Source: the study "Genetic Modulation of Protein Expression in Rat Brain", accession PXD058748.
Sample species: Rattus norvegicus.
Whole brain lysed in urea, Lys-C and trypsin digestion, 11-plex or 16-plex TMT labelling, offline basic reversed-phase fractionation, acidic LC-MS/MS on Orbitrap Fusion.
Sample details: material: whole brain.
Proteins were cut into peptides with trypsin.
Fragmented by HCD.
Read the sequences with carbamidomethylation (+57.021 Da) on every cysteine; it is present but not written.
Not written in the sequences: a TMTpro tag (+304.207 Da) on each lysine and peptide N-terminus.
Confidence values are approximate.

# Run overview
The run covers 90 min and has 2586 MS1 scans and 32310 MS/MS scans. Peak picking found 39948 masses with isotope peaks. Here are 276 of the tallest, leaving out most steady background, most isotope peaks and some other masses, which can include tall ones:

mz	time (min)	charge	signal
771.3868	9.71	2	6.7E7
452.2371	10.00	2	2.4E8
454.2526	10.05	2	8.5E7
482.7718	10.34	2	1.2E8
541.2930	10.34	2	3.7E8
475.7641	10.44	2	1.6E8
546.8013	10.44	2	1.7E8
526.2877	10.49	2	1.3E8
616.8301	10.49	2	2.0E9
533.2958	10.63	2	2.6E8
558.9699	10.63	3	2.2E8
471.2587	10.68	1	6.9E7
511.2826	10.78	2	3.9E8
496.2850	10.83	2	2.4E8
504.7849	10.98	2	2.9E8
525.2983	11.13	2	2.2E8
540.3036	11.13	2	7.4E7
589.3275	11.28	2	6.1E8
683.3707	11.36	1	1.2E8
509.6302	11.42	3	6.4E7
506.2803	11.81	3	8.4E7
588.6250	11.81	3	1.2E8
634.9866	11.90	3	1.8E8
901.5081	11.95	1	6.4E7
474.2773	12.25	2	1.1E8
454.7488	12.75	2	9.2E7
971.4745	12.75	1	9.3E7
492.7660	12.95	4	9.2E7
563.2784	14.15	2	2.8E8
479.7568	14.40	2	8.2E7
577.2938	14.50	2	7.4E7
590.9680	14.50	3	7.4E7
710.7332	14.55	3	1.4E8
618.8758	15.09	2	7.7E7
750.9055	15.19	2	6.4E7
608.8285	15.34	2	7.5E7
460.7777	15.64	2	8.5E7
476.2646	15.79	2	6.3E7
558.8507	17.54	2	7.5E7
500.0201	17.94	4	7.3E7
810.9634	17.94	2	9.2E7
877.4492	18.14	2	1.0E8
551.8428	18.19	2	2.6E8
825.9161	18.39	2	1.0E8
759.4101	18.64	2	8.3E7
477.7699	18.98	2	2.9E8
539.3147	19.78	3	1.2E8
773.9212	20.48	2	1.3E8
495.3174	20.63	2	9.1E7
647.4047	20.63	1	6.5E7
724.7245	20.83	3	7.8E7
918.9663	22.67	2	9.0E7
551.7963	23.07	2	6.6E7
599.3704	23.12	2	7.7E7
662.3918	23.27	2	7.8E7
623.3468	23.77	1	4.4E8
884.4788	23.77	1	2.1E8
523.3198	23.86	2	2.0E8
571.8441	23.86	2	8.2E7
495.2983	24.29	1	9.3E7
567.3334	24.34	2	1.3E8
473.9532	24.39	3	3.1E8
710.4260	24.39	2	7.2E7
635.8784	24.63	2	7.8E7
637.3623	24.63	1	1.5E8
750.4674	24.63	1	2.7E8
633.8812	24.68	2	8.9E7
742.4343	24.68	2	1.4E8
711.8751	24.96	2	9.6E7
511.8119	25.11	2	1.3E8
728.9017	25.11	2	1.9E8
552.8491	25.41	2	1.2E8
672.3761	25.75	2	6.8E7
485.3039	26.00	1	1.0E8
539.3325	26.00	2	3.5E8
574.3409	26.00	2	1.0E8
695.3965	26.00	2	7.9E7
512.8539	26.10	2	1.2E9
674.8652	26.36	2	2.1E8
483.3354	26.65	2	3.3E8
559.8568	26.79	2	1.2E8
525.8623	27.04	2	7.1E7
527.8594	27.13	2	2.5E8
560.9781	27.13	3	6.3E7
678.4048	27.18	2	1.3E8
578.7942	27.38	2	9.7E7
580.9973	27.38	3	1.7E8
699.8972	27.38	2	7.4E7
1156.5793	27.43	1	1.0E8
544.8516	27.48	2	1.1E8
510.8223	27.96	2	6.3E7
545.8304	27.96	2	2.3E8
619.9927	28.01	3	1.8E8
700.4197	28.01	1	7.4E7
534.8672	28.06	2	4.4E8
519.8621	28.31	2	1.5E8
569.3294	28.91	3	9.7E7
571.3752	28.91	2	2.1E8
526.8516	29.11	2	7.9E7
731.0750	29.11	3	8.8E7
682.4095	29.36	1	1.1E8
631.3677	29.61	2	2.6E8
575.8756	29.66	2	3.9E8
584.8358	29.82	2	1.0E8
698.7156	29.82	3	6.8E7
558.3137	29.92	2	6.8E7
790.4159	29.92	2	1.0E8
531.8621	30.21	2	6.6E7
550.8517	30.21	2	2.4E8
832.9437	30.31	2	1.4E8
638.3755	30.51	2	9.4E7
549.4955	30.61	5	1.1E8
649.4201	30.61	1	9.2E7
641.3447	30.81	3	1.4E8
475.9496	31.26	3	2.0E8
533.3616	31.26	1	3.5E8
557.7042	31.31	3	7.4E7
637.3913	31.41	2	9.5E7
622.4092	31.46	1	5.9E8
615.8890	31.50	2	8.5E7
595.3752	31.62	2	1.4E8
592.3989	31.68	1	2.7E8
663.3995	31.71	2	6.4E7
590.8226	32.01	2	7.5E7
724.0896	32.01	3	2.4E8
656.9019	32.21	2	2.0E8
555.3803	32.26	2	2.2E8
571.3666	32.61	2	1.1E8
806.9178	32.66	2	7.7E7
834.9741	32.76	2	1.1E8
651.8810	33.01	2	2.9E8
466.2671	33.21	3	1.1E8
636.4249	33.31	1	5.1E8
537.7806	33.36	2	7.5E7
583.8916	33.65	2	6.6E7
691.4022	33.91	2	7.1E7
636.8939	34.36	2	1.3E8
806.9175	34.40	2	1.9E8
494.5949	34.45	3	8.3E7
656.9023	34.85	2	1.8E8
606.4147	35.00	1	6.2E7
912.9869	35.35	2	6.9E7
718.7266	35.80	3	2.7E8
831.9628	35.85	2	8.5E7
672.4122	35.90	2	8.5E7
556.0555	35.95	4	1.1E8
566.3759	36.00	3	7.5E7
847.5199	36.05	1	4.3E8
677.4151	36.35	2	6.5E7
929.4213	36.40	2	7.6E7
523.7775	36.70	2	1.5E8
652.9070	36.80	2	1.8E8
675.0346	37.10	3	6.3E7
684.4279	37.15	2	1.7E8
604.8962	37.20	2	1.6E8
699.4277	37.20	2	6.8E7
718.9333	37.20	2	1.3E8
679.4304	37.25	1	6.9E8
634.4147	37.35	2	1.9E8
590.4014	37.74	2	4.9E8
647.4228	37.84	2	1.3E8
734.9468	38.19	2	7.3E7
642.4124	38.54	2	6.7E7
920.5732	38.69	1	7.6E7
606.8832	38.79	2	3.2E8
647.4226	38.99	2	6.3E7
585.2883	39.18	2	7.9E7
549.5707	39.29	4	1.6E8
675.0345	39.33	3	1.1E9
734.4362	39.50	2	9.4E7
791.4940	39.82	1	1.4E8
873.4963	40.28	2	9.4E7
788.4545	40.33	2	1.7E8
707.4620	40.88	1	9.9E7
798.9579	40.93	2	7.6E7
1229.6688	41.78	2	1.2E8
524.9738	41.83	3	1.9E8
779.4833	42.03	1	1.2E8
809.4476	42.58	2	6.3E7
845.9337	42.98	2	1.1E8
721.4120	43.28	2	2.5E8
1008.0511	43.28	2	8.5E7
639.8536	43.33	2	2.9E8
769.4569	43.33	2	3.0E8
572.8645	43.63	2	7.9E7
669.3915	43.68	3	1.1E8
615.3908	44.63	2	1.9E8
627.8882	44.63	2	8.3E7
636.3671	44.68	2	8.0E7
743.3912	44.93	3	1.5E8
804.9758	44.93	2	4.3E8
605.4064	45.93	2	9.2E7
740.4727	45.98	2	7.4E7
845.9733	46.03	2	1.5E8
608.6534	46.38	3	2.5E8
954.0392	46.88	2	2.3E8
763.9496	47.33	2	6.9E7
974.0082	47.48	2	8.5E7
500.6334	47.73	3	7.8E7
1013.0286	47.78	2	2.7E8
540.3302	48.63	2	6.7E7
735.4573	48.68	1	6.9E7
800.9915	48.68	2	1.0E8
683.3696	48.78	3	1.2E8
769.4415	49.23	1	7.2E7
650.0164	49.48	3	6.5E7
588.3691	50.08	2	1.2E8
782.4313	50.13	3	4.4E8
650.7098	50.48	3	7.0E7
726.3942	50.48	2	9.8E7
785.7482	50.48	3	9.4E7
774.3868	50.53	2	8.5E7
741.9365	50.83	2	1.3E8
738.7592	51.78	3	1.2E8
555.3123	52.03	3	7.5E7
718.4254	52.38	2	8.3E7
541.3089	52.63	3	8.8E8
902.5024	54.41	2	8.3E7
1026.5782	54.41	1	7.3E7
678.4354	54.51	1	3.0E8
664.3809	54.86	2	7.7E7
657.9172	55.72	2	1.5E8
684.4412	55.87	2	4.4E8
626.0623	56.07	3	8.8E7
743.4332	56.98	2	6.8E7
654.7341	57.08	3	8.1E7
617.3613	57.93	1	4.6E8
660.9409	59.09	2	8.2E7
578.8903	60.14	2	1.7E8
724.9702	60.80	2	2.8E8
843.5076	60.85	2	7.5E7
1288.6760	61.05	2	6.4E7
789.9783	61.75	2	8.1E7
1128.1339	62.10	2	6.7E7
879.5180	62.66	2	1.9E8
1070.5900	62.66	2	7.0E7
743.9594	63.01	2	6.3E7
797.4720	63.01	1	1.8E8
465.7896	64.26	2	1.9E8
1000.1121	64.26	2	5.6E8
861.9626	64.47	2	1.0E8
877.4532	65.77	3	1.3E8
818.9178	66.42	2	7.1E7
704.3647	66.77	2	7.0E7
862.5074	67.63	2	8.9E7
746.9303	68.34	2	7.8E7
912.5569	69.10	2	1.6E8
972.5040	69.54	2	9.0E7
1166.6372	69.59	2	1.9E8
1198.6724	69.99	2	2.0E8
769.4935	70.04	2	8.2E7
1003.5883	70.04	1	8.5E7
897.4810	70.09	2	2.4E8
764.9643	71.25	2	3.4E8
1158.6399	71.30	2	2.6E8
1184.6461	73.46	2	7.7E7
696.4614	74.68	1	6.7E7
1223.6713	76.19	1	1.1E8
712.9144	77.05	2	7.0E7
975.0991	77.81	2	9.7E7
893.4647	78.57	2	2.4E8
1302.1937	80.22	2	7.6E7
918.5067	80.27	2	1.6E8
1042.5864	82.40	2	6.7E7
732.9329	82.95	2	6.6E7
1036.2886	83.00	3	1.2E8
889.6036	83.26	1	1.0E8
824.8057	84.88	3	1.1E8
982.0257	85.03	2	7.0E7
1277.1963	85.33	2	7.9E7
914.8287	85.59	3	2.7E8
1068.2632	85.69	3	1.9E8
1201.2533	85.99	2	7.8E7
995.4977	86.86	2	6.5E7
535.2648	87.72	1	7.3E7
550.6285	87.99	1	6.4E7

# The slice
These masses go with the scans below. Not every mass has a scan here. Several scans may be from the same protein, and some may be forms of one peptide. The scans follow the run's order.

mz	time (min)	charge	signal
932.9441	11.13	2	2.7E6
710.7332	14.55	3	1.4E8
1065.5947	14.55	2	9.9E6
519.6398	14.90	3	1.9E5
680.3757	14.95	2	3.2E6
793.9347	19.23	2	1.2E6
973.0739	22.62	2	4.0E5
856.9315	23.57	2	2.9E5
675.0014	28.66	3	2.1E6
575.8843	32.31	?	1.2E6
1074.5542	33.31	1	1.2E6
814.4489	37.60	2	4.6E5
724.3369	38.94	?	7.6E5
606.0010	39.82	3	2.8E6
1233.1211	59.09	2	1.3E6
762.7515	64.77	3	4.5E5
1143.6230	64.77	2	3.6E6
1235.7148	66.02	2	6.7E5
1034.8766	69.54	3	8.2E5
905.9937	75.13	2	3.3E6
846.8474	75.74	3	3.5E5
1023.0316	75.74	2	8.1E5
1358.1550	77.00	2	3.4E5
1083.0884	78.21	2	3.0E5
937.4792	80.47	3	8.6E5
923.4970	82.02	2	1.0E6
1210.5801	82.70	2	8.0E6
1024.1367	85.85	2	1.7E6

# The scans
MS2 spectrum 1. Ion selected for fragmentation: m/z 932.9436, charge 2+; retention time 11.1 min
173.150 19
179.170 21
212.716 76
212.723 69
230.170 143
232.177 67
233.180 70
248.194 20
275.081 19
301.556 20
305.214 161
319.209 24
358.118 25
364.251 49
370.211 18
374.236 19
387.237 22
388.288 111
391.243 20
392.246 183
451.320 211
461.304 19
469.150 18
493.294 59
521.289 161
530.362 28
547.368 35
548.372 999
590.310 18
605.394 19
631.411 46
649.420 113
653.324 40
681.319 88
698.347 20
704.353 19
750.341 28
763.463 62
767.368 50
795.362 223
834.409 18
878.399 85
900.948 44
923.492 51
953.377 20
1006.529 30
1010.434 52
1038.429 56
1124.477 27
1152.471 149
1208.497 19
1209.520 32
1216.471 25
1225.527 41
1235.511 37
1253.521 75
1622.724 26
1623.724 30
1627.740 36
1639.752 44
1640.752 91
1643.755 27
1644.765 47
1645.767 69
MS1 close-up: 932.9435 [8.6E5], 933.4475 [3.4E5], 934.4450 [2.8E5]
Top hit: SECNM[Oxidation]CNTPK, firm
Protein: Zinc finger Ran-binding domain-containing protein 2 (Zranb2, O35986)
Explained peaks: 275.081 (CN internal) | 305.214 (tag ion) | 364.251 (a1) | 392.246 (b1) | 451.320 (y1) | 493.294 (a2) | 521.289 (b2) | 530.362 (y2-18) | 548.372 (y2) | 631.411 (y3-18) | 649.420 (y3) | 653.324 (a3) | 681.319 (b3) | 763.463 (y4) | 767.368 (a4) | 795.362 (b4) | 878.399 (b5-64) | 900.948 (p-64(2+)) | 923.492 (y5) | 1006.529 (y6-64) | 1038.429 (b6-64) | 1152.471 (b7-64) | 1216.471 (b7) | 1253.521 (b8-64)

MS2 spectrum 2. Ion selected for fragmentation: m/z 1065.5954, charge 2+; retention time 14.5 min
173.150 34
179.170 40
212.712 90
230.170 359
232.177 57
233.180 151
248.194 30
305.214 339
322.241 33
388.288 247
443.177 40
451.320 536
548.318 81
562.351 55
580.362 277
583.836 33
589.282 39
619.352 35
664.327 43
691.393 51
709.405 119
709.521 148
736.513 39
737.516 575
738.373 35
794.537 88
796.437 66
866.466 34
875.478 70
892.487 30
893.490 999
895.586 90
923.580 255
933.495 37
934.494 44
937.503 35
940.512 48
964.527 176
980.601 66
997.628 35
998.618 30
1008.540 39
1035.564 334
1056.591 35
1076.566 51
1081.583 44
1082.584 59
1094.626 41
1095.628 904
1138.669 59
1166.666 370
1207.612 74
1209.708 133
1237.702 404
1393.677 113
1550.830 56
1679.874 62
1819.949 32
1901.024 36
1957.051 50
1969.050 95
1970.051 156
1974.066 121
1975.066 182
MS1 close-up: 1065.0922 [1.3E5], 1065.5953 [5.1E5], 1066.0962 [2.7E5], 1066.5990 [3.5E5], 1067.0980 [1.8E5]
Top hit: KGEGDAAPSEEK, firm
Protein: Neuromodulin (Gap43, P07936)
Explained peaks: 305.214 (tag ion) | 443.177 (PSEE internal) | 451.320 (y1) | 562.351 (y2-18) | 580.362 (y2) | 583.836 (b6(2+)) | 619.352 (b7(2+)) | 691.393 (y3-18) | 709.405 (y3) | 709.521 (a1) | 737.516 (b1) | 794.537 (b2) | 796.437 (y4) | 875.478 (y5-18) | 893.490 (y5) | 895.586 (a3) | 923.580 (b3) | 964.527 (y6) | 980.601 (b4) | 1035.564 (y7) | 1056.591 (p-18(2+)) | 1095.628 (b5) | 1138.669 (a6) | 1166.666 (b6) | 1207.612 (y9) | 1209.708 (a7) | 1237.702 (b7) | 1393.677 (y11) | 1550.830 (b10) | 1679.874 (b11)

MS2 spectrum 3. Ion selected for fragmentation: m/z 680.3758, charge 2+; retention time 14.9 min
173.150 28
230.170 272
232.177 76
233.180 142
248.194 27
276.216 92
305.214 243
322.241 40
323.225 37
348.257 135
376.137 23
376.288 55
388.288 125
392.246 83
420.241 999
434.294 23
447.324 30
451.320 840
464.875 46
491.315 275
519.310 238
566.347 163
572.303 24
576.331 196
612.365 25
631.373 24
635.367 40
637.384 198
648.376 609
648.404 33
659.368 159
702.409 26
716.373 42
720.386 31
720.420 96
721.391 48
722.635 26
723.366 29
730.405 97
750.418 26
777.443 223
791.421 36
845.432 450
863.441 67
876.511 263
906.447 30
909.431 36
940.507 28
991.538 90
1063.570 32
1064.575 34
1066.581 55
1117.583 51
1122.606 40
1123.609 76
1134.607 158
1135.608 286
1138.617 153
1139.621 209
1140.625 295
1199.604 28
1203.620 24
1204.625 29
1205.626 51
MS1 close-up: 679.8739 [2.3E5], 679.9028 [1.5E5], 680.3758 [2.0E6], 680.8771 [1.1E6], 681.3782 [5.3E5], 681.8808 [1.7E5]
Top hit: DVGM[Oxidation]ADK, firm
Protein: Dynactin subunit 4 (Dctn4, Q9QUR2)
Explained peaks: 305.214 (tag ion) | 392.246 (a1) | 420.241 (b1) | 434.294 (y1-17) | 451.320 (y1) | 491.315 (a2) | 519.310 (b2) | 566.347 (y2) | 576.331 (b3) | 637.384 (y3) | 648.376 (p-64(2+)) | 659.368 (b4-64) | 720.420 (y4-64) | 723.366 (b4) | 730.405 (b5-64) | 777.443 (y5-64) | 845.432 (b6-64) | 876.511 (y6-64) | 909.431 (b6) | 940.507 (y6)

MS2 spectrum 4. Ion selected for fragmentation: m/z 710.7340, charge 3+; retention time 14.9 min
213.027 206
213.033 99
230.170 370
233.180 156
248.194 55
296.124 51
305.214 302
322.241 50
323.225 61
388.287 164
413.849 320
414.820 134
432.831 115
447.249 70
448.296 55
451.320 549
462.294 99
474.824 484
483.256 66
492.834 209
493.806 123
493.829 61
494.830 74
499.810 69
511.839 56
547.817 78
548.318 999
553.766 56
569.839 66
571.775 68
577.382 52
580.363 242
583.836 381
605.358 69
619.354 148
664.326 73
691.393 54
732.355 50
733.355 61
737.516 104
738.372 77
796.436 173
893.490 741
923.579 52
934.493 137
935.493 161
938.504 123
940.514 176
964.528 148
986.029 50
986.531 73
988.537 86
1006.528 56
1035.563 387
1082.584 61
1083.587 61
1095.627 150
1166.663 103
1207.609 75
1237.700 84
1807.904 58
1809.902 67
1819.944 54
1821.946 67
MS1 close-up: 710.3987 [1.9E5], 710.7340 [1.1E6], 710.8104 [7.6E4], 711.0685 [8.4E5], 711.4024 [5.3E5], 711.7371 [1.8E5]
Same neutral mass as scan 2, at another charge and at about the same time. Recurring here: that scan's b7(2+), y1, y2, y4, y5, y6, y7 and y9.
Top hit: KGEGDAAPSEEK, firm
Protein: Neuromodulin (Gap43, P07936)
Explained peaks: 305.214 (tag ion) | 447.249 (y5(2+)) | 451.320 (y1) | 462.294 (b3(2+)) | 548.318 (b5(2+)) | 580.363 (y2) | 583.836 (b6(2+)) | 619.354 (b7(2+)) | 691.393 (y3-18) | 737.516 (b1) | 796.436 (y4) | 893.490 (y5) | 923.579 (b3) | 964.528 (y6) | 1035.563 (y7) | 1095.627 (b5) | 1166.663 (b6) | 1207.609 (y9) | 1237.700 (b7)

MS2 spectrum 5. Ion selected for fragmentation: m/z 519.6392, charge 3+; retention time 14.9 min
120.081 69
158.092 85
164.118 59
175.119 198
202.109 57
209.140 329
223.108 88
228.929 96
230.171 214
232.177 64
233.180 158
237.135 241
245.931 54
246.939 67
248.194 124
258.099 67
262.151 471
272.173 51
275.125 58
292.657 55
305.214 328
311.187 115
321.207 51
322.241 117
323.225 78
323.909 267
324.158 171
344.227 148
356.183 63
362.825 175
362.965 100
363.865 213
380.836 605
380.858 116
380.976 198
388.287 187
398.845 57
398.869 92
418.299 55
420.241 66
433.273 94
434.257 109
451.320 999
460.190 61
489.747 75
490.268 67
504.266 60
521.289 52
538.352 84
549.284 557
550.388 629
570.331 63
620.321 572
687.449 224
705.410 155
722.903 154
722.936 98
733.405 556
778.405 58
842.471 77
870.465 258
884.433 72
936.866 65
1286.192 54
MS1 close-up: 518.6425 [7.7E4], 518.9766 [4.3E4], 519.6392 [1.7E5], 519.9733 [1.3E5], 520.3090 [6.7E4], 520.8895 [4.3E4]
Top hit: EDALHHVK, firm
Protein: A-kinase anchor protein 13 (Akap13, F1M3G7)
Explained peaks: 305.214 (tag ion) | 344.227 (y3(2+)) | 434.257 (b1) | 451.320 (y1) | 504.266 (b6(2+)) | 521.289 (a2) | 549.284 (b2) | 550.388 (y2) | 620.321 (b3) | 687.449 (y3) | 705.410 (a4) | 733.405 (b4) | 842.471 (a5) | 870.465 (b5)

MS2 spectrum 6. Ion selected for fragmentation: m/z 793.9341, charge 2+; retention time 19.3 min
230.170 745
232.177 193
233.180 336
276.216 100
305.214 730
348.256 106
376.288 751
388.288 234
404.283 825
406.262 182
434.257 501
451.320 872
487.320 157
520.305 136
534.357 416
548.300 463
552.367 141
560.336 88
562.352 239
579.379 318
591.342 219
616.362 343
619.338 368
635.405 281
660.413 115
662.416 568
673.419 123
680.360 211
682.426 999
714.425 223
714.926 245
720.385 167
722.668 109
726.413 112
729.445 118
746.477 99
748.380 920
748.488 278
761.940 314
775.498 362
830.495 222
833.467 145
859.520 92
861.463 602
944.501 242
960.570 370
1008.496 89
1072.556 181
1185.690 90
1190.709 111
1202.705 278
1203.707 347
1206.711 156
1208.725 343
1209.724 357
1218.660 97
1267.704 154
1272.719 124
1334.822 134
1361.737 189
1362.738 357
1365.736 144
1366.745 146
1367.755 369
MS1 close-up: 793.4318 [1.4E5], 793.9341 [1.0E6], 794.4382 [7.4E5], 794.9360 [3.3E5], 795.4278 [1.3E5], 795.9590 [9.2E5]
Top hit: ENAELM[Oxidation]QK, good
Protein: MIA SH3 domain ER export factor 3 (Mia3, A0ABK0LMS4)
Explained peaks: 305.214 (tag ion) | 406.262 (a1) | 434.257 (b1) | 451.320 (y1) | 520.305 (a2) | 548.300 (b2) | 562.352 (y2-17) | 579.379 (y2) | 591.342 (a3) | 619.338 (b3) | 662.416 (y3-64) | 720.385 (a4) | 726.413 (y3) | 748.380 (b4) | 761.940 (p-64(2+)) | 775.498 (y4-64) | 833.467 (a5) | 861.463 (b5) | 944.501 (b6-64) | 1008.496 (b6) | 1072.556 (b7-64)

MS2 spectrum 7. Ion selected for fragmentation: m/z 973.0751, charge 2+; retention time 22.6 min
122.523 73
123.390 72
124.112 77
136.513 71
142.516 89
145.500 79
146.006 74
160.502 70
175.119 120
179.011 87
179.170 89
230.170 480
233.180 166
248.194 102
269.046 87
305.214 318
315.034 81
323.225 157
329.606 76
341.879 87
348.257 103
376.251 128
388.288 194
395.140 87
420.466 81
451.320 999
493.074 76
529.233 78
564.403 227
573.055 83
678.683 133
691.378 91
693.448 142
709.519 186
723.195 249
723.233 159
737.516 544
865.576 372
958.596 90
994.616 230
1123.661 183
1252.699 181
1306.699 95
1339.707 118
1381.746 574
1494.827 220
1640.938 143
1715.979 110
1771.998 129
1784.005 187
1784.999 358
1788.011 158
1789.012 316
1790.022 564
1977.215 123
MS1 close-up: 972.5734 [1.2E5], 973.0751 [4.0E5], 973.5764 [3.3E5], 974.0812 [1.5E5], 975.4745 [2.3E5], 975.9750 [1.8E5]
Top hit: KQEEEEIK, tentative; alternatively KQEEEELK, speculative
The I/L forms fit the peaks equally well.
Protein: IQ motif and Sec7 domain ArfGEF 2 (Iqsec2, A0A8I6GKX8)
Explained peaks, assuming the first: 305.214 (tag ion) | 451.320 (y1) | 564.403 (y2) | 691.378 (b6(2+)) | 693.448 (y3) | 709.519 (a1) | 737.516 (b1) | 865.576 (b2) | 994.616 (b3) | 1123.661 (b4) | 1252.699 (b5) | 1381.746 (b6) | 1494.827 (b7)

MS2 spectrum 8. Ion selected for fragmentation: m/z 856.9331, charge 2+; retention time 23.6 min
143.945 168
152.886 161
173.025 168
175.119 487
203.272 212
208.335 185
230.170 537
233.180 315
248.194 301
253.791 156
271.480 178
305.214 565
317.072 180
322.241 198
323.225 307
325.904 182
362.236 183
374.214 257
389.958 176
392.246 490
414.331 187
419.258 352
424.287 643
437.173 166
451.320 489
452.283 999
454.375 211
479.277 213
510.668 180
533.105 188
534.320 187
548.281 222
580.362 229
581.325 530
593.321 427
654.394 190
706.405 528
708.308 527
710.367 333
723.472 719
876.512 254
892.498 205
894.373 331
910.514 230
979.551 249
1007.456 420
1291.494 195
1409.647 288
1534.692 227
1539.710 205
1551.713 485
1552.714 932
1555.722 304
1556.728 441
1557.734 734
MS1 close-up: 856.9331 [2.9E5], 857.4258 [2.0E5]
Top hit: SSNLLGECSSAQR, firm
Protein: Nuclear pore membrane glycoprotein 210 (Nup210, P11654)
Explained peaks: 175.119 (y1) | 305.214 (tag ion) | 374.214 (y3) | 392.246 (b1) | 479.277 (b2) | 548.281 (y5) | 593.321 (b3) | 706.405 (b4) | 708.308 (y6) | 876.512 (b6) | 894.373 (y8) | 1007.456 (y9)

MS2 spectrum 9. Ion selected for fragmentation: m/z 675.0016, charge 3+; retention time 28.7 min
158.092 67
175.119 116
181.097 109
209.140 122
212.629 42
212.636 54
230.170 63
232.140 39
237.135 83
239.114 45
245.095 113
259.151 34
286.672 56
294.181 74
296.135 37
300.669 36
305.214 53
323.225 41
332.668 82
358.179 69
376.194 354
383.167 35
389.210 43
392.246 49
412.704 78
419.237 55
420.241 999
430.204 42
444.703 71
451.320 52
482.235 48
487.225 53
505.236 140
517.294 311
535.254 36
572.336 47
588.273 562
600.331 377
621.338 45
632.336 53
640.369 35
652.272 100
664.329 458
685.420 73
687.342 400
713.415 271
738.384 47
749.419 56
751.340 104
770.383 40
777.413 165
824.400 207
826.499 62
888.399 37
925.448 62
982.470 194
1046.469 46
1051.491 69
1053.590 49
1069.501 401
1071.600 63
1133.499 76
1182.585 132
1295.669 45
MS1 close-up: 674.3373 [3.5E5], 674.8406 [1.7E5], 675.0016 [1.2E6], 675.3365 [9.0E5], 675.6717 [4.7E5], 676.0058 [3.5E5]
Top hit: DPM[Oxidation]LLSGTHVM[Oxidation]EGSGR, firm
Protein: Plasma membrane calcium-transporting ATPase 2 (Atp2b2, P11506) (or a close relative)
Explained peaks: 158.092 (y1-17) | 175.119 (y1) | 209.140 (HV-28 internal) | 232.140 (y2) | 237.135 (HV internal) | 239.114 (TH internal) | 245.095 (PM[Oxidation] internal) | 296.135 (GTH internal) | 305.214 (tag ion) | 358.179 (y4-18) | 376.194 (y4) | 383.167 (SGTH internal) | 392.246 (a1) | 412.704 (y8-64(2+)) | 420.241 (b1) | 444.703 (y8(2+)) | 487.225 (y5-18) | 505.236 (y5) | 517.294 (b2) | 535.254 (y15(3+)) | 588.273 (y6-64) | 600.331 (b3-64) | 652.272 (y6) | 664.329 (b3) | 687.342 (y7-64) | 713.415 (b4-64) | 749.419 (a4) | 751.340 (y7) | 777.413 (b4) | 824.400 (b12(2+)) | 826.499 (b5-64) | 888.399 (y8) | 925.448 (y9-64) | 982.470 (y10-64) | 1046.469 (y10) | 1069.501 (y11-64) | 1071.600 (b8-64) | 1133.499 (y11) | 1182.585 (y12-64) | 1295.669 (y13-64)

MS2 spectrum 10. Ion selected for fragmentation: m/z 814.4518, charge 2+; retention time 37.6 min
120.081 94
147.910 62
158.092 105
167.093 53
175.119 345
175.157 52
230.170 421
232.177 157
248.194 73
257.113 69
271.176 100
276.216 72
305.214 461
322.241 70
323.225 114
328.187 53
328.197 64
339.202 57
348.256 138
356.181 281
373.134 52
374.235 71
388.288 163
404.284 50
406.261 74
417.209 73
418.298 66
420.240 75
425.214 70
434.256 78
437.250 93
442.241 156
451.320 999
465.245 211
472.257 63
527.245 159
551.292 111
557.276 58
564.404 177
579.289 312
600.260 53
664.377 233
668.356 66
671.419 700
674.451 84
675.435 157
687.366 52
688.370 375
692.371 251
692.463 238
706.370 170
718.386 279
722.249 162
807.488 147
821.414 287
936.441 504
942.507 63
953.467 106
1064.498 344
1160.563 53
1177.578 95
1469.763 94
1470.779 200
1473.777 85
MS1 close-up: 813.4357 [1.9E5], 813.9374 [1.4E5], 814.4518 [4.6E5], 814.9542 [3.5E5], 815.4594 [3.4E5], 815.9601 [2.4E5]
Top hit: CNLEDQIK, firm
Protein: MIA SH3 domain ER export factor 3 (Mia3, A0ABK0LMS4)
Explained peaks: 305.214 (tag ion) | 373.134 (EDQ internal) | 437.250 (a1) | 451.320 (y1) | 465.245 (b1) | 551.292 (a2) | 564.404 (y2) | 579.289 (b2) | 664.377 (a3) | 674.451 (y3-18) | 675.435 (y3-17) | 692.371 (b3) | 692.463 (y3) | 807.488 (y4) | 821.414 (b4) | 936.441 (b5) | 1064.498 (b6) | 1160.563 (b7-17) | 1177.578 (b7)

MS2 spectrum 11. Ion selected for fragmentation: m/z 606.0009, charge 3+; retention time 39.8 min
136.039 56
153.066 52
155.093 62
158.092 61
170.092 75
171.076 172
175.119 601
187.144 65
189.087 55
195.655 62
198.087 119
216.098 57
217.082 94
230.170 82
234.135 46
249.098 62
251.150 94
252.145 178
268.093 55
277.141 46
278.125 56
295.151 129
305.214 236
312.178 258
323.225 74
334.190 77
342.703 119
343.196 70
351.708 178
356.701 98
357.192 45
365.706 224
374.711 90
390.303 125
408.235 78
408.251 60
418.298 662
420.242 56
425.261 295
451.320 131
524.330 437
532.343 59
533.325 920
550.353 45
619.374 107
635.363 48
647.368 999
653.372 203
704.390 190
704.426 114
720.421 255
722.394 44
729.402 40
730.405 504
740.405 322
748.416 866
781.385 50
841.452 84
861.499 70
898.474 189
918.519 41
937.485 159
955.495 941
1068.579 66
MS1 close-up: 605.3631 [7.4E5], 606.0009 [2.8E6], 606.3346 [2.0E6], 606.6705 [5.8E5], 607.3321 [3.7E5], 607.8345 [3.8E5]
Top hit: LDNTLGGTSEVIHR, firm
Protein: Paired amphipathic helix protein Sin3a (Sin3a, D3ZBP2)
Explained peaks: 158.092 (y1-17) | 171.076 (TS-18 internal) | 175.119 (y1) | 189.087 (TS internal) | 198.087 (NT-18 internal) | 216.098 (NT internal) | 217.082 (SE internal) | 251.150 (IH internal) | 295.151 (y2-17) | 305.214 (tag ion) | 312.178 (y2) | 390.303 (a1) | 408.235 (y3-17) | 418.298 (b1) | 425.261 (y3) | 524.330 (y4) | 533.325 (b2) | 619.374 (a3) | 635.363 (y5-18) | 647.368 (b3) | 653.372 (y5) | 720.421 (a4) | 722.394 (y6-18) | 730.405 (b4-18) | 740.405 (y6) | 748.416 (b4) | 841.452 (y7) | 861.499 (b5) | 898.474 (y8) | 918.519 (b6) | 937.485 (y9-18) | 955.495 (y9) | 1068.579 (y10)

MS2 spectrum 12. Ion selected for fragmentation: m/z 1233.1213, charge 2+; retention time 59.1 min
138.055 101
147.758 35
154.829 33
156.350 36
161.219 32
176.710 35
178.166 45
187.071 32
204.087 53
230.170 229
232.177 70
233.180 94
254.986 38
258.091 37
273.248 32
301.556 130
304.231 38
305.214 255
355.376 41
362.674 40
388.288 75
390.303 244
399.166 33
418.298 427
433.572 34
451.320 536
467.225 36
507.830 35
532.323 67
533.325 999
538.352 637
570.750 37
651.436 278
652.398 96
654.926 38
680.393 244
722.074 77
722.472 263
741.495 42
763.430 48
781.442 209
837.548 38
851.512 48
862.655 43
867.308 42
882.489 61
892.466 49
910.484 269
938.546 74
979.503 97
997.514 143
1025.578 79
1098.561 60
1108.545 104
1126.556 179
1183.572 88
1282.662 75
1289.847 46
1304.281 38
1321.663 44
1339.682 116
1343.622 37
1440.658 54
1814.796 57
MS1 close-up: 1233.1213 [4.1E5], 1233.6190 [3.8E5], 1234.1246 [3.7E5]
Top hit: LDFTESEGPCSSEALSK, firm
Protein: Eukaryotic translation initiation factor 4 gamma, 3 (Eif4g3, A0A8I6A378)
Explained peaks: 187.071 (EG internal) | 258.091 (PC internal) | 305.214 (tag ion) | 390.303 (a1) | 418.298 (b1) | 451.320 (y1) | 533.325 (b2) | 538.352 (y2) | 651.436 (y3) | 652.398 (a3) | 680.393 (b3) | 722.472 (y4) | 763.430 (b4-18) | 781.442 (b4) | 851.512 (y5) | 882.489 (a5) | 892.466 (b5-18) | 910.484 (b5) | 938.546 (y6) | 979.503 (b6-18) | 997.514 (b6) | 1025.578 (y7) | 1098.561 (a7) | 1108.545 (b7-18) | 1126.556 (b7) | 1183.572 (b8) | 1282.662 (y9) | 1321.663 (y10-18) | 1339.682 (y10) | 1440.658 (b10) | 1814.796 (b14)

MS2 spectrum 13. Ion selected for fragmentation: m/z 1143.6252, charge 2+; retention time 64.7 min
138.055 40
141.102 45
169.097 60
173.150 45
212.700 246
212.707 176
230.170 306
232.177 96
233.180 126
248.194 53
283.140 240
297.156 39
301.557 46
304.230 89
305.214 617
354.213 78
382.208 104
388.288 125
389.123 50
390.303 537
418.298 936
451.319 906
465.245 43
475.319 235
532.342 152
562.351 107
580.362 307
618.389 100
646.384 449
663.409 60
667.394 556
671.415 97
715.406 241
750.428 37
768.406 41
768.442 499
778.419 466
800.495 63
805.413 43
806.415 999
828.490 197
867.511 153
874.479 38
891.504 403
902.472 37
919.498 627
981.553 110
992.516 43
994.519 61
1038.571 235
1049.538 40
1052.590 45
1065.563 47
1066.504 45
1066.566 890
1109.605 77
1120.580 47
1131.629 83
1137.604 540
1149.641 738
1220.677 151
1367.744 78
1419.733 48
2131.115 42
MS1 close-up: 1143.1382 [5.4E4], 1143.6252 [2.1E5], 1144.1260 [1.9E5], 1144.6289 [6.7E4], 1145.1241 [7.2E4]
Top hit: LGGNCIFAPANVTSEK, firm
Protein: 3-hydroxyacyl-CoA dehydrogenase type-2 (Hsd17b10, O70351)
Explained peaks: 141.102 (AP-28 internal) | 169.097 (AP internal) | 283.140 (PAN internal) | 305.214 (tag ion) | 382.208 (PANV internal) | 389.123 (GGNC internal) | 390.303 (a1) | 418.298 (b1) | 451.319 (y1) | 475.319 (b2) | 532.342 (b3) | 562.351 (y2-18) | 580.362 (y2) | 618.389 (a4) | 646.384 (b4) | 667.394 (y3) | 750.428 (y4-18) | 768.442 (y4) | 778.419 (a5) | 806.415 (b5) | 867.511 (y5) | 891.504 (a6) | 902.472 (b6-17) | 919.498 (b6) | 981.553 (y6) | 1038.571 (a7) | 1049.538 (b7-17) | 1052.590 (y7) | 1066.566 (b7) | 1109.605 (a8) | 1120.580 (b8-17) | 1131.629 (y8-18) | 1137.604 (b8) | 1149.641 (y8) | 1220.677 (y9) | 1367.744 (y10) | 1419.733 (b11)

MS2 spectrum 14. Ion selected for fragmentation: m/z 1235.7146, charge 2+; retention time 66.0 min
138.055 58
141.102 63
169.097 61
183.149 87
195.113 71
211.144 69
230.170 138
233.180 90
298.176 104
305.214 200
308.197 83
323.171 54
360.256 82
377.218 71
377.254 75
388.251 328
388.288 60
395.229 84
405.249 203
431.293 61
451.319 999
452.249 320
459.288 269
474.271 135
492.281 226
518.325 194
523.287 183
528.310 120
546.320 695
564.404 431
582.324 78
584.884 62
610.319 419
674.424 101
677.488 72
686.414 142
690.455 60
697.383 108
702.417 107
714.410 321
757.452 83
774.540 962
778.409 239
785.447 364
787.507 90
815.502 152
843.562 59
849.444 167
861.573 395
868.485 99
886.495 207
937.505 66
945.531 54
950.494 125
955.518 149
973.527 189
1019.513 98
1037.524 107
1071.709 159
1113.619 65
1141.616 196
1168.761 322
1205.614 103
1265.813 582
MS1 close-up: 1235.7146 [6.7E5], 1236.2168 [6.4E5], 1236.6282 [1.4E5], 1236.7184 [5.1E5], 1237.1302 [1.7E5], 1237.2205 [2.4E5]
Top hit: M[Oxidation]ASPAATSPAPPPISPIIK, firm
Protein: Cdc42 effector protein 1 (Cdc42ep1, A1A5P0)
Explained peaks: 141.102 (PA-28 internal) | 169.097 (PA internal) | 183.149 (PI-28 internal) | 195.113 (PP internal) | 211.144 (PI internal) | 298.176 (PIS internal) | 305.214 (tag ion) | 308.197 (PPI internal) | 395.229 (PPIS internal) | 405.249 (PPPI internal) | 451.319 (y1) | 452.249 (b1) | 459.288 (b2-64) | 492.281 (PPPIS internal) | 523.287 (b2) | 546.320 (b3-64) | 564.404 (y2) | 582.324 (a3) | 610.319 (b3) | 677.488 (y3) | 714.410 (b5-64) | 774.540 (y4) | 778.409 (b5) | 785.447 (b6-64) | 843.562 (y5-18) | 849.444 (b6) | 861.573 (y5) | 886.495 (b7-64) | 950.494 (b7) | 973.527 (b8-64) | 1019.513 (b8-18) | 1037.524 (b8) | 1071.709 (y7) | 1141.616 (b10-64) | 1168.761 (y8) | 1205.614 (b10) | 1265.813 (y9)

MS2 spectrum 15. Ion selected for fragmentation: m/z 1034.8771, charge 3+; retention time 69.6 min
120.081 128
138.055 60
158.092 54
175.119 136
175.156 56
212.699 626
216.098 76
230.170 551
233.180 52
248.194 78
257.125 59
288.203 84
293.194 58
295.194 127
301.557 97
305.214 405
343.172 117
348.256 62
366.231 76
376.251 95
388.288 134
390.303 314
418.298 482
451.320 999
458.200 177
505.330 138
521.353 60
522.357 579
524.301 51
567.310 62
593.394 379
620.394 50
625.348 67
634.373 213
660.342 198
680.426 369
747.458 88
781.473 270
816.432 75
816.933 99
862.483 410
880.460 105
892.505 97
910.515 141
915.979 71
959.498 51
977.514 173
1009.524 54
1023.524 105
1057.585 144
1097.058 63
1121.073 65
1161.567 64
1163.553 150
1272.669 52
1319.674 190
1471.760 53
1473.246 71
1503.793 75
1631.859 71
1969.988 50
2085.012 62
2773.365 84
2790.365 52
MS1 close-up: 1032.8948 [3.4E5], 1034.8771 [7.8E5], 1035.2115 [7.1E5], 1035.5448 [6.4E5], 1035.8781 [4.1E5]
Top hit: LSELDDRADALQAGASQFETSAAK, firm
Protein: Vesicle-associated membrane protein 2 (Vamp2, P63045) (or a close relative)
Explained peaks: 120.081 (F immonium) | 216.098 (SQ internal) | 257.125 (QAG internal) | 305.214 (tag ion) | 343.172 (DRA internal) | 390.303 (a1) | 418.298 (b1) | 451.320 (y1) | 458.200 (DDRA internal) | 505.330 (b2) | 522.357 (y2) | 567.310 (b7(2+)) | 593.394 (y3) | 634.373 (b3) | 660.342 (b9(2+)) | 680.426 (y4) | 747.458 (b4) | 781.473 (y5) | 816.432 (b12(2+)) | 816.933 (b12(2+) isotope) | 862.483 (b5) | 880.460 (b14(2+)) | 892.505 (y6-18) | 910.515 (y6) | 915.979 (b15(2+)) | 959.498 (b16(2+)) | 977.514 (b6) | 1023.524 (b17(2+)) | 1057.585 (y7) | 1097.058 (b18(2+)) | 1121.073 (y19(2+)) | 1272.669 (y9) | 1319.674 (b9) | 1471.760 (y12) | 1503.793 (b11) | 1631.859 (b12)

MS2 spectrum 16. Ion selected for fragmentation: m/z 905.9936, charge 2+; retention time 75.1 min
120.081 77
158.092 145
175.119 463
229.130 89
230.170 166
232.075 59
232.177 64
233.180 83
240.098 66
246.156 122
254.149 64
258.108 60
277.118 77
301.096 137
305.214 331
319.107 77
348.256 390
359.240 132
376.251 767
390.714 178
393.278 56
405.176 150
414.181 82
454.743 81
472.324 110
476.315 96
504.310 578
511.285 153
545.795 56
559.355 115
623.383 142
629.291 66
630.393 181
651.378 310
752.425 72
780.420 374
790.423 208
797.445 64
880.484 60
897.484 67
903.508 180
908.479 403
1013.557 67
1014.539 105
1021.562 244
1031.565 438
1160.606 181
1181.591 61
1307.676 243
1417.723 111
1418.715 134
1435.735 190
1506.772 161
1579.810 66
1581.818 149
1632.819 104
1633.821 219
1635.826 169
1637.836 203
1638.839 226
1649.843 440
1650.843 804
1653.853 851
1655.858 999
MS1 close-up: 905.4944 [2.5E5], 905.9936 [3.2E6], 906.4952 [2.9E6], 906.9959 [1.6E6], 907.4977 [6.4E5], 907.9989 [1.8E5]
Top hit: AQFEQLCASLLAR, firm
Protein: Heat shock 70 kDa protein 4L (Hspa4l, F7F2F3)
Explained peaks: 120.081 (F immonium) | 158.092 (y1-17) | 175.119 (y1) | 229.130 (y2-17) | 232.075 (CA internal) | 240.098 (EQ-18 internal) | 246.156 (y2) | 258.108 (EQ internal) | 277.118 (FE internal) | 301.096 (CAS-18 internal) | 305.214 (tag ion) | 319.107 (CAS internal) | 348.256 (a1) | 359.240 (y3) | 376.251 (b1) | 405.176 (QFE internal) | 472.324 (y4) | 476.315 (a2) | 504.310 (b2) | 559.355 (y5) | 623.383 (a3) | 630.393 (y6) | 651.378 (b3) | 752.425 (a4) | 780.420 (b4) | 790.423 (y7) | 880.484 (a5) | 897.484 (p-17(2+)) | 903.508 (y8) | 908.479 (b5) | 1013.557 (y9-18) | 1014.539 (y9-17) | 1021.562 (b6) | 1031.565 (y9) | 1160.606 (y10) | 1181.591 (b7) | 1307.676 (y11) | 1417.723 (y12-18) | 1418.715 (y12-17) | 1435.735 (y12)

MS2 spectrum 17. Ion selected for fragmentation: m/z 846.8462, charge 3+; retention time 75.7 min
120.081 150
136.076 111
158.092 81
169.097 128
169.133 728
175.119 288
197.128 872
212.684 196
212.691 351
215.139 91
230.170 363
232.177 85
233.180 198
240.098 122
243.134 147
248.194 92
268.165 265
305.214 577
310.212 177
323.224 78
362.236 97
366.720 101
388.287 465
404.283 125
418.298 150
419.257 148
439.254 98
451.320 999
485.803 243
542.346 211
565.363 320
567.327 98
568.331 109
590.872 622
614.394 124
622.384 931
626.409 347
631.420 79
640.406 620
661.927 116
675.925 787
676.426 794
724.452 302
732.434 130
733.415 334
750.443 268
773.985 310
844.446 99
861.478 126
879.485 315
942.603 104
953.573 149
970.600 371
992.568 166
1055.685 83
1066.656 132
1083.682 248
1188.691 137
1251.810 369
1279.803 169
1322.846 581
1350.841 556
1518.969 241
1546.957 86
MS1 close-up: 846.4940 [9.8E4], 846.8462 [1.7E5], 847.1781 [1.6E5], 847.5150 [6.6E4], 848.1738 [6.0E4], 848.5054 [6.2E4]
Top hit: GLRPLELPVAPVIEQGNK, firm
Protein: Spindlin interactor and repressor of chromatin binding (Spindoc, A0A0G2KB48)
Explained peaks: 169.097 (AP internal) | 169.133 (PV-28 internal) | 197.128 (PV internal) | 215.139 (LE-28 internal) | 243.134 (LE internal) | 268.165 (PVA internal) | 305.214 (tag ion) | 310.212 (LPV internal) | 362.236 (b1) | 439.254 (ELPV internal) | 451.320 (y1) | 485.803 (b6(2+)) | 542.346 (b7(2+)) | 565.363 (y2) | 590.872 (b8(2+)) | 614.394 (b3-17) | 622.384 (y3) | 631.420 (b3) | 640.406 (b9(2+)) | 675.925 (b10(2+)) | 676.426 (b10(2+) isotope) | 724.452 (b11(2+)) | 732.434 (y4-18) | 733.415 (y4-17) | 750.443 (y4) | 773.985 (b12(2+)) | 861.478 (y5-18) | 879.485 (y5) | 942.603 (a6) | 953.573 (b6-17) | 970.600 (b6) | 992.568 (y6) | 1055.685 (a7) | 1066.656 (b7-17) | 1083.682 (b7) | 1188.691 (y8) | 1251.810 (a9) | 1279.803 (b9) | 1322.846 (a10) | 1350.841 (b10) | 1518.969 (a12) | 1546.957 (b12)

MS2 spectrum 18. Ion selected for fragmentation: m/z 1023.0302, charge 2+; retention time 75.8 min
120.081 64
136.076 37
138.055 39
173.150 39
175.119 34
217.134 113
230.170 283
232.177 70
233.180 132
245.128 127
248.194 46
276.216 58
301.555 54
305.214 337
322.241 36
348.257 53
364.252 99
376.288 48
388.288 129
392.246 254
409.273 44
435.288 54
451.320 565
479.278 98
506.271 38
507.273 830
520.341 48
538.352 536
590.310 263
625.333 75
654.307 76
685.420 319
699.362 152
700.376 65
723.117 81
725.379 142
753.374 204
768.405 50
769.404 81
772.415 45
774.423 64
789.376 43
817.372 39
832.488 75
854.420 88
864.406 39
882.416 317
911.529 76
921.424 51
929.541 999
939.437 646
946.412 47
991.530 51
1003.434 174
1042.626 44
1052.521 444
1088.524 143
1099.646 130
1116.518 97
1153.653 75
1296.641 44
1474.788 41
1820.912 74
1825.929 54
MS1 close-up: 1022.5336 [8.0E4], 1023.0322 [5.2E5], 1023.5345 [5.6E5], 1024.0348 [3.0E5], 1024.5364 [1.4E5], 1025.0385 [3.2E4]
Top hit: SDM[Oxidation]YEGLPFFSK, firm
Protein: Calcium-independent phospholipase A2-gamma (Pnpla8, D3ZRC4)
Explained peaks: 120.081 (F immonium) | 136.076 (Y immonium) | 217.134 (PF-28 internal) | 245.128 (PF internal) | 305.214 (tag ion) | 364.252 (a1) | 392.246 (b1) | 451.320 (y1) | 479.278 (a2) | 507.273 (b2) | 520.341 (y2-18) | 538.352 (y2) | 590.310 (b3-64) | 654.307 (b3) | 685.420 (y3) | 753.374 (b4-64) | 789.376 (a4) | 817.372 (b4) | 832.488 (y4) | 882.416 (b5-64) | 911.529 (y5-18) | 929.541 (y5) | 939.437 (b6-64) | 946.412 (b5) | 1003.434 (b6) | 1042.626 (y6) | 1052.521 (b7-64) | 1088.524 (a7) | 1099.646 (y7) | 1116.518 (b7) | 1296.641 (b9-64) | 1474.788 (y10-64)

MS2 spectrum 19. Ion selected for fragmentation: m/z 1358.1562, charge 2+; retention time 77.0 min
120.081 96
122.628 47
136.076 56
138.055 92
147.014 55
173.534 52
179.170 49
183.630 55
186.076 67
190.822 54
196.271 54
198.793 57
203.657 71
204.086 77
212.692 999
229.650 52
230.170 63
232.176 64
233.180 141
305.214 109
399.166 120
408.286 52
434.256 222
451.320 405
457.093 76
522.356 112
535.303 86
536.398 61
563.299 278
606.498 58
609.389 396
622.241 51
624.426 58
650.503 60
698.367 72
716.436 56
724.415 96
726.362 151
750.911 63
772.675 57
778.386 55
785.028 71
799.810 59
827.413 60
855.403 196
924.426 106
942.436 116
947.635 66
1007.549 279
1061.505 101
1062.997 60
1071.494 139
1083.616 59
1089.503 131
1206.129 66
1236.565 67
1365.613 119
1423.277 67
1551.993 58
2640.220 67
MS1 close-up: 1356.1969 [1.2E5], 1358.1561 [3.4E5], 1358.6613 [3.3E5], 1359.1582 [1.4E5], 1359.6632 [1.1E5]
Top hit: EEYESFFEGQSAPWDSAK, firm
Protein: protein-tyrosine-phosphatase (Ptprm, A0A0G2K8V0)
Explained peaks: 120.081 (F immonium) | 136.076 (Y immonium) | 305.214 (tag ion) | 399.166 (PWD internal) | 434.256 (b1) | 451.320 (y1) | 522.356 (y2) | 535.303 (a2) | 563.299 (b2) | 609.389 (y3) | 698.367 (a3) | 724.415 (y4) | 726.362 (b3) | 827.413 (a4) | 855.403 (b4) | 924.426 (b5-18) | 942.436 (b5) | 1007.549 (y6) | 1061.505 (a6) | 1071.494 (b6-18) | 1089.503 (b6) | 1236.565 (b7) | 1365.613 (b8)

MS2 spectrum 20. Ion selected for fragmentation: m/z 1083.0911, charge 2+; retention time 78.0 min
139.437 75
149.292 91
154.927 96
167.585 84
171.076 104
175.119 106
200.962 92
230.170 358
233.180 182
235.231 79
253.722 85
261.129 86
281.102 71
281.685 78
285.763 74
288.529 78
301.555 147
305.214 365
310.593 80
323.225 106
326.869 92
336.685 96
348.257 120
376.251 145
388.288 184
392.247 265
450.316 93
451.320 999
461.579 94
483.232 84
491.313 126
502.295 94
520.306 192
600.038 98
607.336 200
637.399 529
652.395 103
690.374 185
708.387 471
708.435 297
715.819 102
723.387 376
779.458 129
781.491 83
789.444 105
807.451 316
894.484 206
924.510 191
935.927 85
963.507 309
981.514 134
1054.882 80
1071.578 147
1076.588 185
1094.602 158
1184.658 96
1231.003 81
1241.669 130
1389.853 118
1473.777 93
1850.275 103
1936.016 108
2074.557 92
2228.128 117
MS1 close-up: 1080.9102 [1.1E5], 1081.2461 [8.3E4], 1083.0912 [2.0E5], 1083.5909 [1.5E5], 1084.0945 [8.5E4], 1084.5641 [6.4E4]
Top hit: SQSTVSSIFSEAWK, firm
Protein: Ras association (RalGDS/AF-6) and pleckstrin homology domains 1 (Raph1, A0A8I6A272)
Explained peaks: 305.214 (tag ion) | 392.247 (b1) | 451.320 (y1) | 502.295 (b2-18) | 520.306 (b2) | 607.336 (b3) | 637.399 (y2) | 690.374 (b4-18) | 708.387 (b4) | 708.435 (y3) | 779.458 (a5) | 789.444 (b5-18) | 807.451 (b5) | 894.484 (b6) | 924.510 (y5) | 963.507 (b7-18) | 981.514 (b7) | 1071.578 (y6) | 1076.588 (b8-18) | 1094.602 (b8) | 1184.658 (y7) | 1241.669 (b9)

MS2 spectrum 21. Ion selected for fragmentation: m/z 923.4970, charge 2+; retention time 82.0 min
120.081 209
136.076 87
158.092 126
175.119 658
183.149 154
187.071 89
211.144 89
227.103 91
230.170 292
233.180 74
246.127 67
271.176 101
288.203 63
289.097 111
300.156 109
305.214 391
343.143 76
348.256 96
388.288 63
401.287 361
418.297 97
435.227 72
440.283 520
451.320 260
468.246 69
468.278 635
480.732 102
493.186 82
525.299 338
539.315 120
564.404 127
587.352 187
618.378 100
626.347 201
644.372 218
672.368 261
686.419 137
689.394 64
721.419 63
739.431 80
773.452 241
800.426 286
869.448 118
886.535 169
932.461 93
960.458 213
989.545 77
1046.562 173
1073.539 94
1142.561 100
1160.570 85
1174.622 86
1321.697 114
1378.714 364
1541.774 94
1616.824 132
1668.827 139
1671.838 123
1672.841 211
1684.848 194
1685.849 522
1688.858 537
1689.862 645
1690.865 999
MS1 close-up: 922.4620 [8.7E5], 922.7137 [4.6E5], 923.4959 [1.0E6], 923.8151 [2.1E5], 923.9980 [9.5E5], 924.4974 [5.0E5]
Top hit: YGFQCISVGELLR, firm
Protein: Adenylate kinase 5 (Ak5, A0A8I6GL77)
Explained peaks: 120.081 (F immonium) | 136.076 (Y immonium) | 158.092 (y1-17) | 175.119 (y1) | 187.071 (GE internal) | 271.176 (y2-17) | 288.203 (y2) | 289.097 (QC internal) | 300.156 (GEL internal) | 305.214 (tag ion) | 401.287 (y3) | 440.283 (a1) | 468.278 (b1) | 493.186 (GFQC internal) | 525.299 (b2) | 587.352 (y5) | 644.372 (a3) | 672.368 (b3) | 686.419 (y6) | 773.452 (y7) | 800.426 (b4) | 886.535 (y8) | 932.461 (a5) | 960.458 (b5) | 1046.562 (y9) | 1073.539 (b6) | 1142.561 (b7-18) | 1160.570 (b7) | 1174.622 (y10) | 1321.697 (y11) | 1378.714 (y12) | 1541.774 (b11-17)

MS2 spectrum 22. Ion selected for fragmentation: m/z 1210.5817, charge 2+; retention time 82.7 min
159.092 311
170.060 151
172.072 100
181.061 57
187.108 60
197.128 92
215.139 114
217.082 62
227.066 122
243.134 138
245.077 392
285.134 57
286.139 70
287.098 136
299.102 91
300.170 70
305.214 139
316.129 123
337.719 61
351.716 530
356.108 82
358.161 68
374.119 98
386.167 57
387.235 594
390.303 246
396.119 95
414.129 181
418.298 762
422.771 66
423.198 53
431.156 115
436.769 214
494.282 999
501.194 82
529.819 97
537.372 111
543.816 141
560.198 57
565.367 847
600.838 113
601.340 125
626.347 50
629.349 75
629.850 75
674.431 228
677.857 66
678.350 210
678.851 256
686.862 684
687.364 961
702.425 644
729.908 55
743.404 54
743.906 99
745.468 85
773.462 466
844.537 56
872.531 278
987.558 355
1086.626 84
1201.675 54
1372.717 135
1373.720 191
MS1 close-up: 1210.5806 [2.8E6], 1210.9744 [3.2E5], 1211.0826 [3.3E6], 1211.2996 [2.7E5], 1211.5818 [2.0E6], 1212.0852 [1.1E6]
Top hit: LFHAVDVNGDIWEDEIED, firm
Protein: E3 ubiquitin-protein ligase RNF14 (Rnf14, A6J3G1)
Explained peaks: 159.092 (W immonium) | 172.072 (NG internal) | 215.139 (EI-28 internal) | 243.134 (EI internal) | 245.077 (y2-18) | 285.134 (FH internal) | 286.139 (AVD internal) | 287.098 (NGD internal) | 300.170 (IW internal) | 305.214 (tag ion) | 316.129 (WE internal) | 356.108 (EDE-18 internal) | 358.161 (y3-18) | 374.119 (EDE internal) | 386.167 (DVNG internal) | 390.303 (a1) | 418.298 (b1) | 423.198 (HAVD internal) | 431.156 (WED internal) | 537.372 (a2) | 560.198 (WEDE internal) | 565.367 (b2) | 629.349 (b9(2+)) | 629.850 (b9(2+) isotope) | 674.431 (a3) | 677.857 (b10-18(2+)) | 678.350 (b10-17(2+)) | 678.851 (b10-17(2+) isotope) | 686.862 (b10(2+)) | 687.364 (b10(2+) isotope) | 702.425 (b3) | 743.404 (b11(2+)) | 745.468 (a4) | 773.462 (b4) | 844.537 (a5) | 872.531 (b5) | 987.558 (b6) | 1086.626 (b7) | 1372.717 (b10) | 1373.720 (b10 isotope)

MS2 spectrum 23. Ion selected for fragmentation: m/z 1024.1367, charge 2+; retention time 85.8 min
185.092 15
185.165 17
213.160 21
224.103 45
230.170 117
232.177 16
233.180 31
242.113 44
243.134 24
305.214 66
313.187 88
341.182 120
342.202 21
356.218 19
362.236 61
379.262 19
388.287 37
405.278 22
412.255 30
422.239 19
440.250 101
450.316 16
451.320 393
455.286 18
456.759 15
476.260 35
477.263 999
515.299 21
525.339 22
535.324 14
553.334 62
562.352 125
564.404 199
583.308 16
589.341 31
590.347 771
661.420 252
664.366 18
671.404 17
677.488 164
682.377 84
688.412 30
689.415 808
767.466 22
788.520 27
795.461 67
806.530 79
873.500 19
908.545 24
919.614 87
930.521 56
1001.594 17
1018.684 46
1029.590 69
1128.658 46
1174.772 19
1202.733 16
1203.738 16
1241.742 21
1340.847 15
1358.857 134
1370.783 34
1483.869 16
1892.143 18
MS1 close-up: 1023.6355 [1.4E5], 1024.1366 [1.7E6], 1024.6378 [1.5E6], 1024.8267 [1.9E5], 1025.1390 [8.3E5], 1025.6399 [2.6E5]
Top hit: GDLVPSGVVLELLK, firm
Protein: Adenylate kinase 5 (Ak5, A0A8I6GL77)
Explained peaks: 185.092 (PS internal) | 185.165 (LV-28 internal) | 213.160 (LV internal) | 224.103 (PSG-18 internal) | 242.113 (PSG internal) | 243.134 (LE internal) | 305.214 (tag ion) | 341.182 (VPSG internal) | 342.202 (VLE internal) | 356.218 (LEL internal) | 362.236 (b1) | 440.250 (PSGVV internal) | 451.320 (y1) | 455.286 (VLEL internal) | 477.263 (b2) | 553.334 (PSGVVL internal) | 562.352 (a3) | 564.404 (y2) | 590.347 (b3) | 661.420 (a4) | 671.404 (b4-18) | 677.488 (y3) | 689.415 (b4) | 788.520 (y4-18) | 806.530 (y4) | 873.500 (b6) | 919.614 (y5) | 930.521 (b7) | 1001.594 (a8) | 1018.684 (y6) | 1029.590 (b8) | 1128.658 (b9) | 1174.772 (y8) | 1241.742 (b10) | 1340.847 (y10-18) | 1358.857 (y10) | 1370.783 (b11) | 1483.869 (b12)

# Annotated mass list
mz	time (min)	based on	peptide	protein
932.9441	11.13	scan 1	SECNM[Oxidation]CNTPK	Zranb2
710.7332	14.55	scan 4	KGEGDAAPSEEK	Gap43
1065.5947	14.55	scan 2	KGEGDAAPSEEK	Gap43
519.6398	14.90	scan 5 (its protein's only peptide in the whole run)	EDALHHVK	Akap13 (rests on one peptide)
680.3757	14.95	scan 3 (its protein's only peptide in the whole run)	DVGM[Oxidation]ADK	Dctn4 (rests on one peptide)
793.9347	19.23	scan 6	ENAELM[Oxidation]QK	Mia3
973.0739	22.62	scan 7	KQEEEEIK (I or L uncertain)	Iqsec2
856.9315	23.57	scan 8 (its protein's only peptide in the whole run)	SSNLLGECSSAQR	Nup210 (rests on one peptide)
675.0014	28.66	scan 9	DPM[Oxidation]LLSGTHVM[Oxidation]EGSGR	Atp2b2 (or a close relative)
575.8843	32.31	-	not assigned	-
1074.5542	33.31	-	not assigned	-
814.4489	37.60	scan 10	CNLEDQIK	Mia3
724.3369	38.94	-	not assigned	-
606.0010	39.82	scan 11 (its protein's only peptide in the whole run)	LDNTLGGTSEVIHR	Sin3a (rests on one peptide)
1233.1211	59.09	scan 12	LDFTESEGPCSSEALSK	Eif4g3
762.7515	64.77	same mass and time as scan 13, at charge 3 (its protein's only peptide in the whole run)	LGGNCIFAPANVTSEK	Hsd17b10 (rests on one peptide)
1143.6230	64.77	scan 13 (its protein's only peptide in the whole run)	LGGNCIFAPANVTSEK	Hsd17b10 (rests on one peptide)
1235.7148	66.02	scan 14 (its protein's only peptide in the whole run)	M[Oxidation]ASPAATSPAPPPISPIIK	Cdc42ep1 (rests on one peptide)
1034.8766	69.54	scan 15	LSELDDRADALQAGASQFETSAAK	Vamp2 (or a close relative)
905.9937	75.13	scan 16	AQFEQLCASLLAR	Hspa4l
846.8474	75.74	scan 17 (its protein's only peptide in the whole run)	GLRPLELPVAPVIEQGNK	Spindoc (rests on one peptide)
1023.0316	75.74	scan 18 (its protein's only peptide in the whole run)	SDM[Oxidation]YEGLPFFSK	Pnpla8 (rests on one peptide)
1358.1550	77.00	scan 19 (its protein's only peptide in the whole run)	EEYESFFEGQSAPWDSAK	Ptprm (rests on one peptide)
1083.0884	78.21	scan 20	SQSTVSSIFSEAWK	Raph1
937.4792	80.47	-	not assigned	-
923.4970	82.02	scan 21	YGFQCISVGELLR	Ak5
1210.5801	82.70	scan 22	LFHAVDVNGDIWEDEIED	Rnf14
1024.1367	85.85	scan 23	GDLVPSGVVLELLK	Ak5

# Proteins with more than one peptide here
- Scans 6 and 10: 2 peptides of MIA SH3 domain ER export factor 3 (Mia3, A0ABK0LMS4). These scans cover residues 1292-1299 and 1552-1559 of its 1968 residues.
- Scans 21 and 23: 2 peptides of Adenylate kinase 5 (Ak5, A0A8I6GL77). These scans cover residues 212-224 and 488-501 of its 618 residues.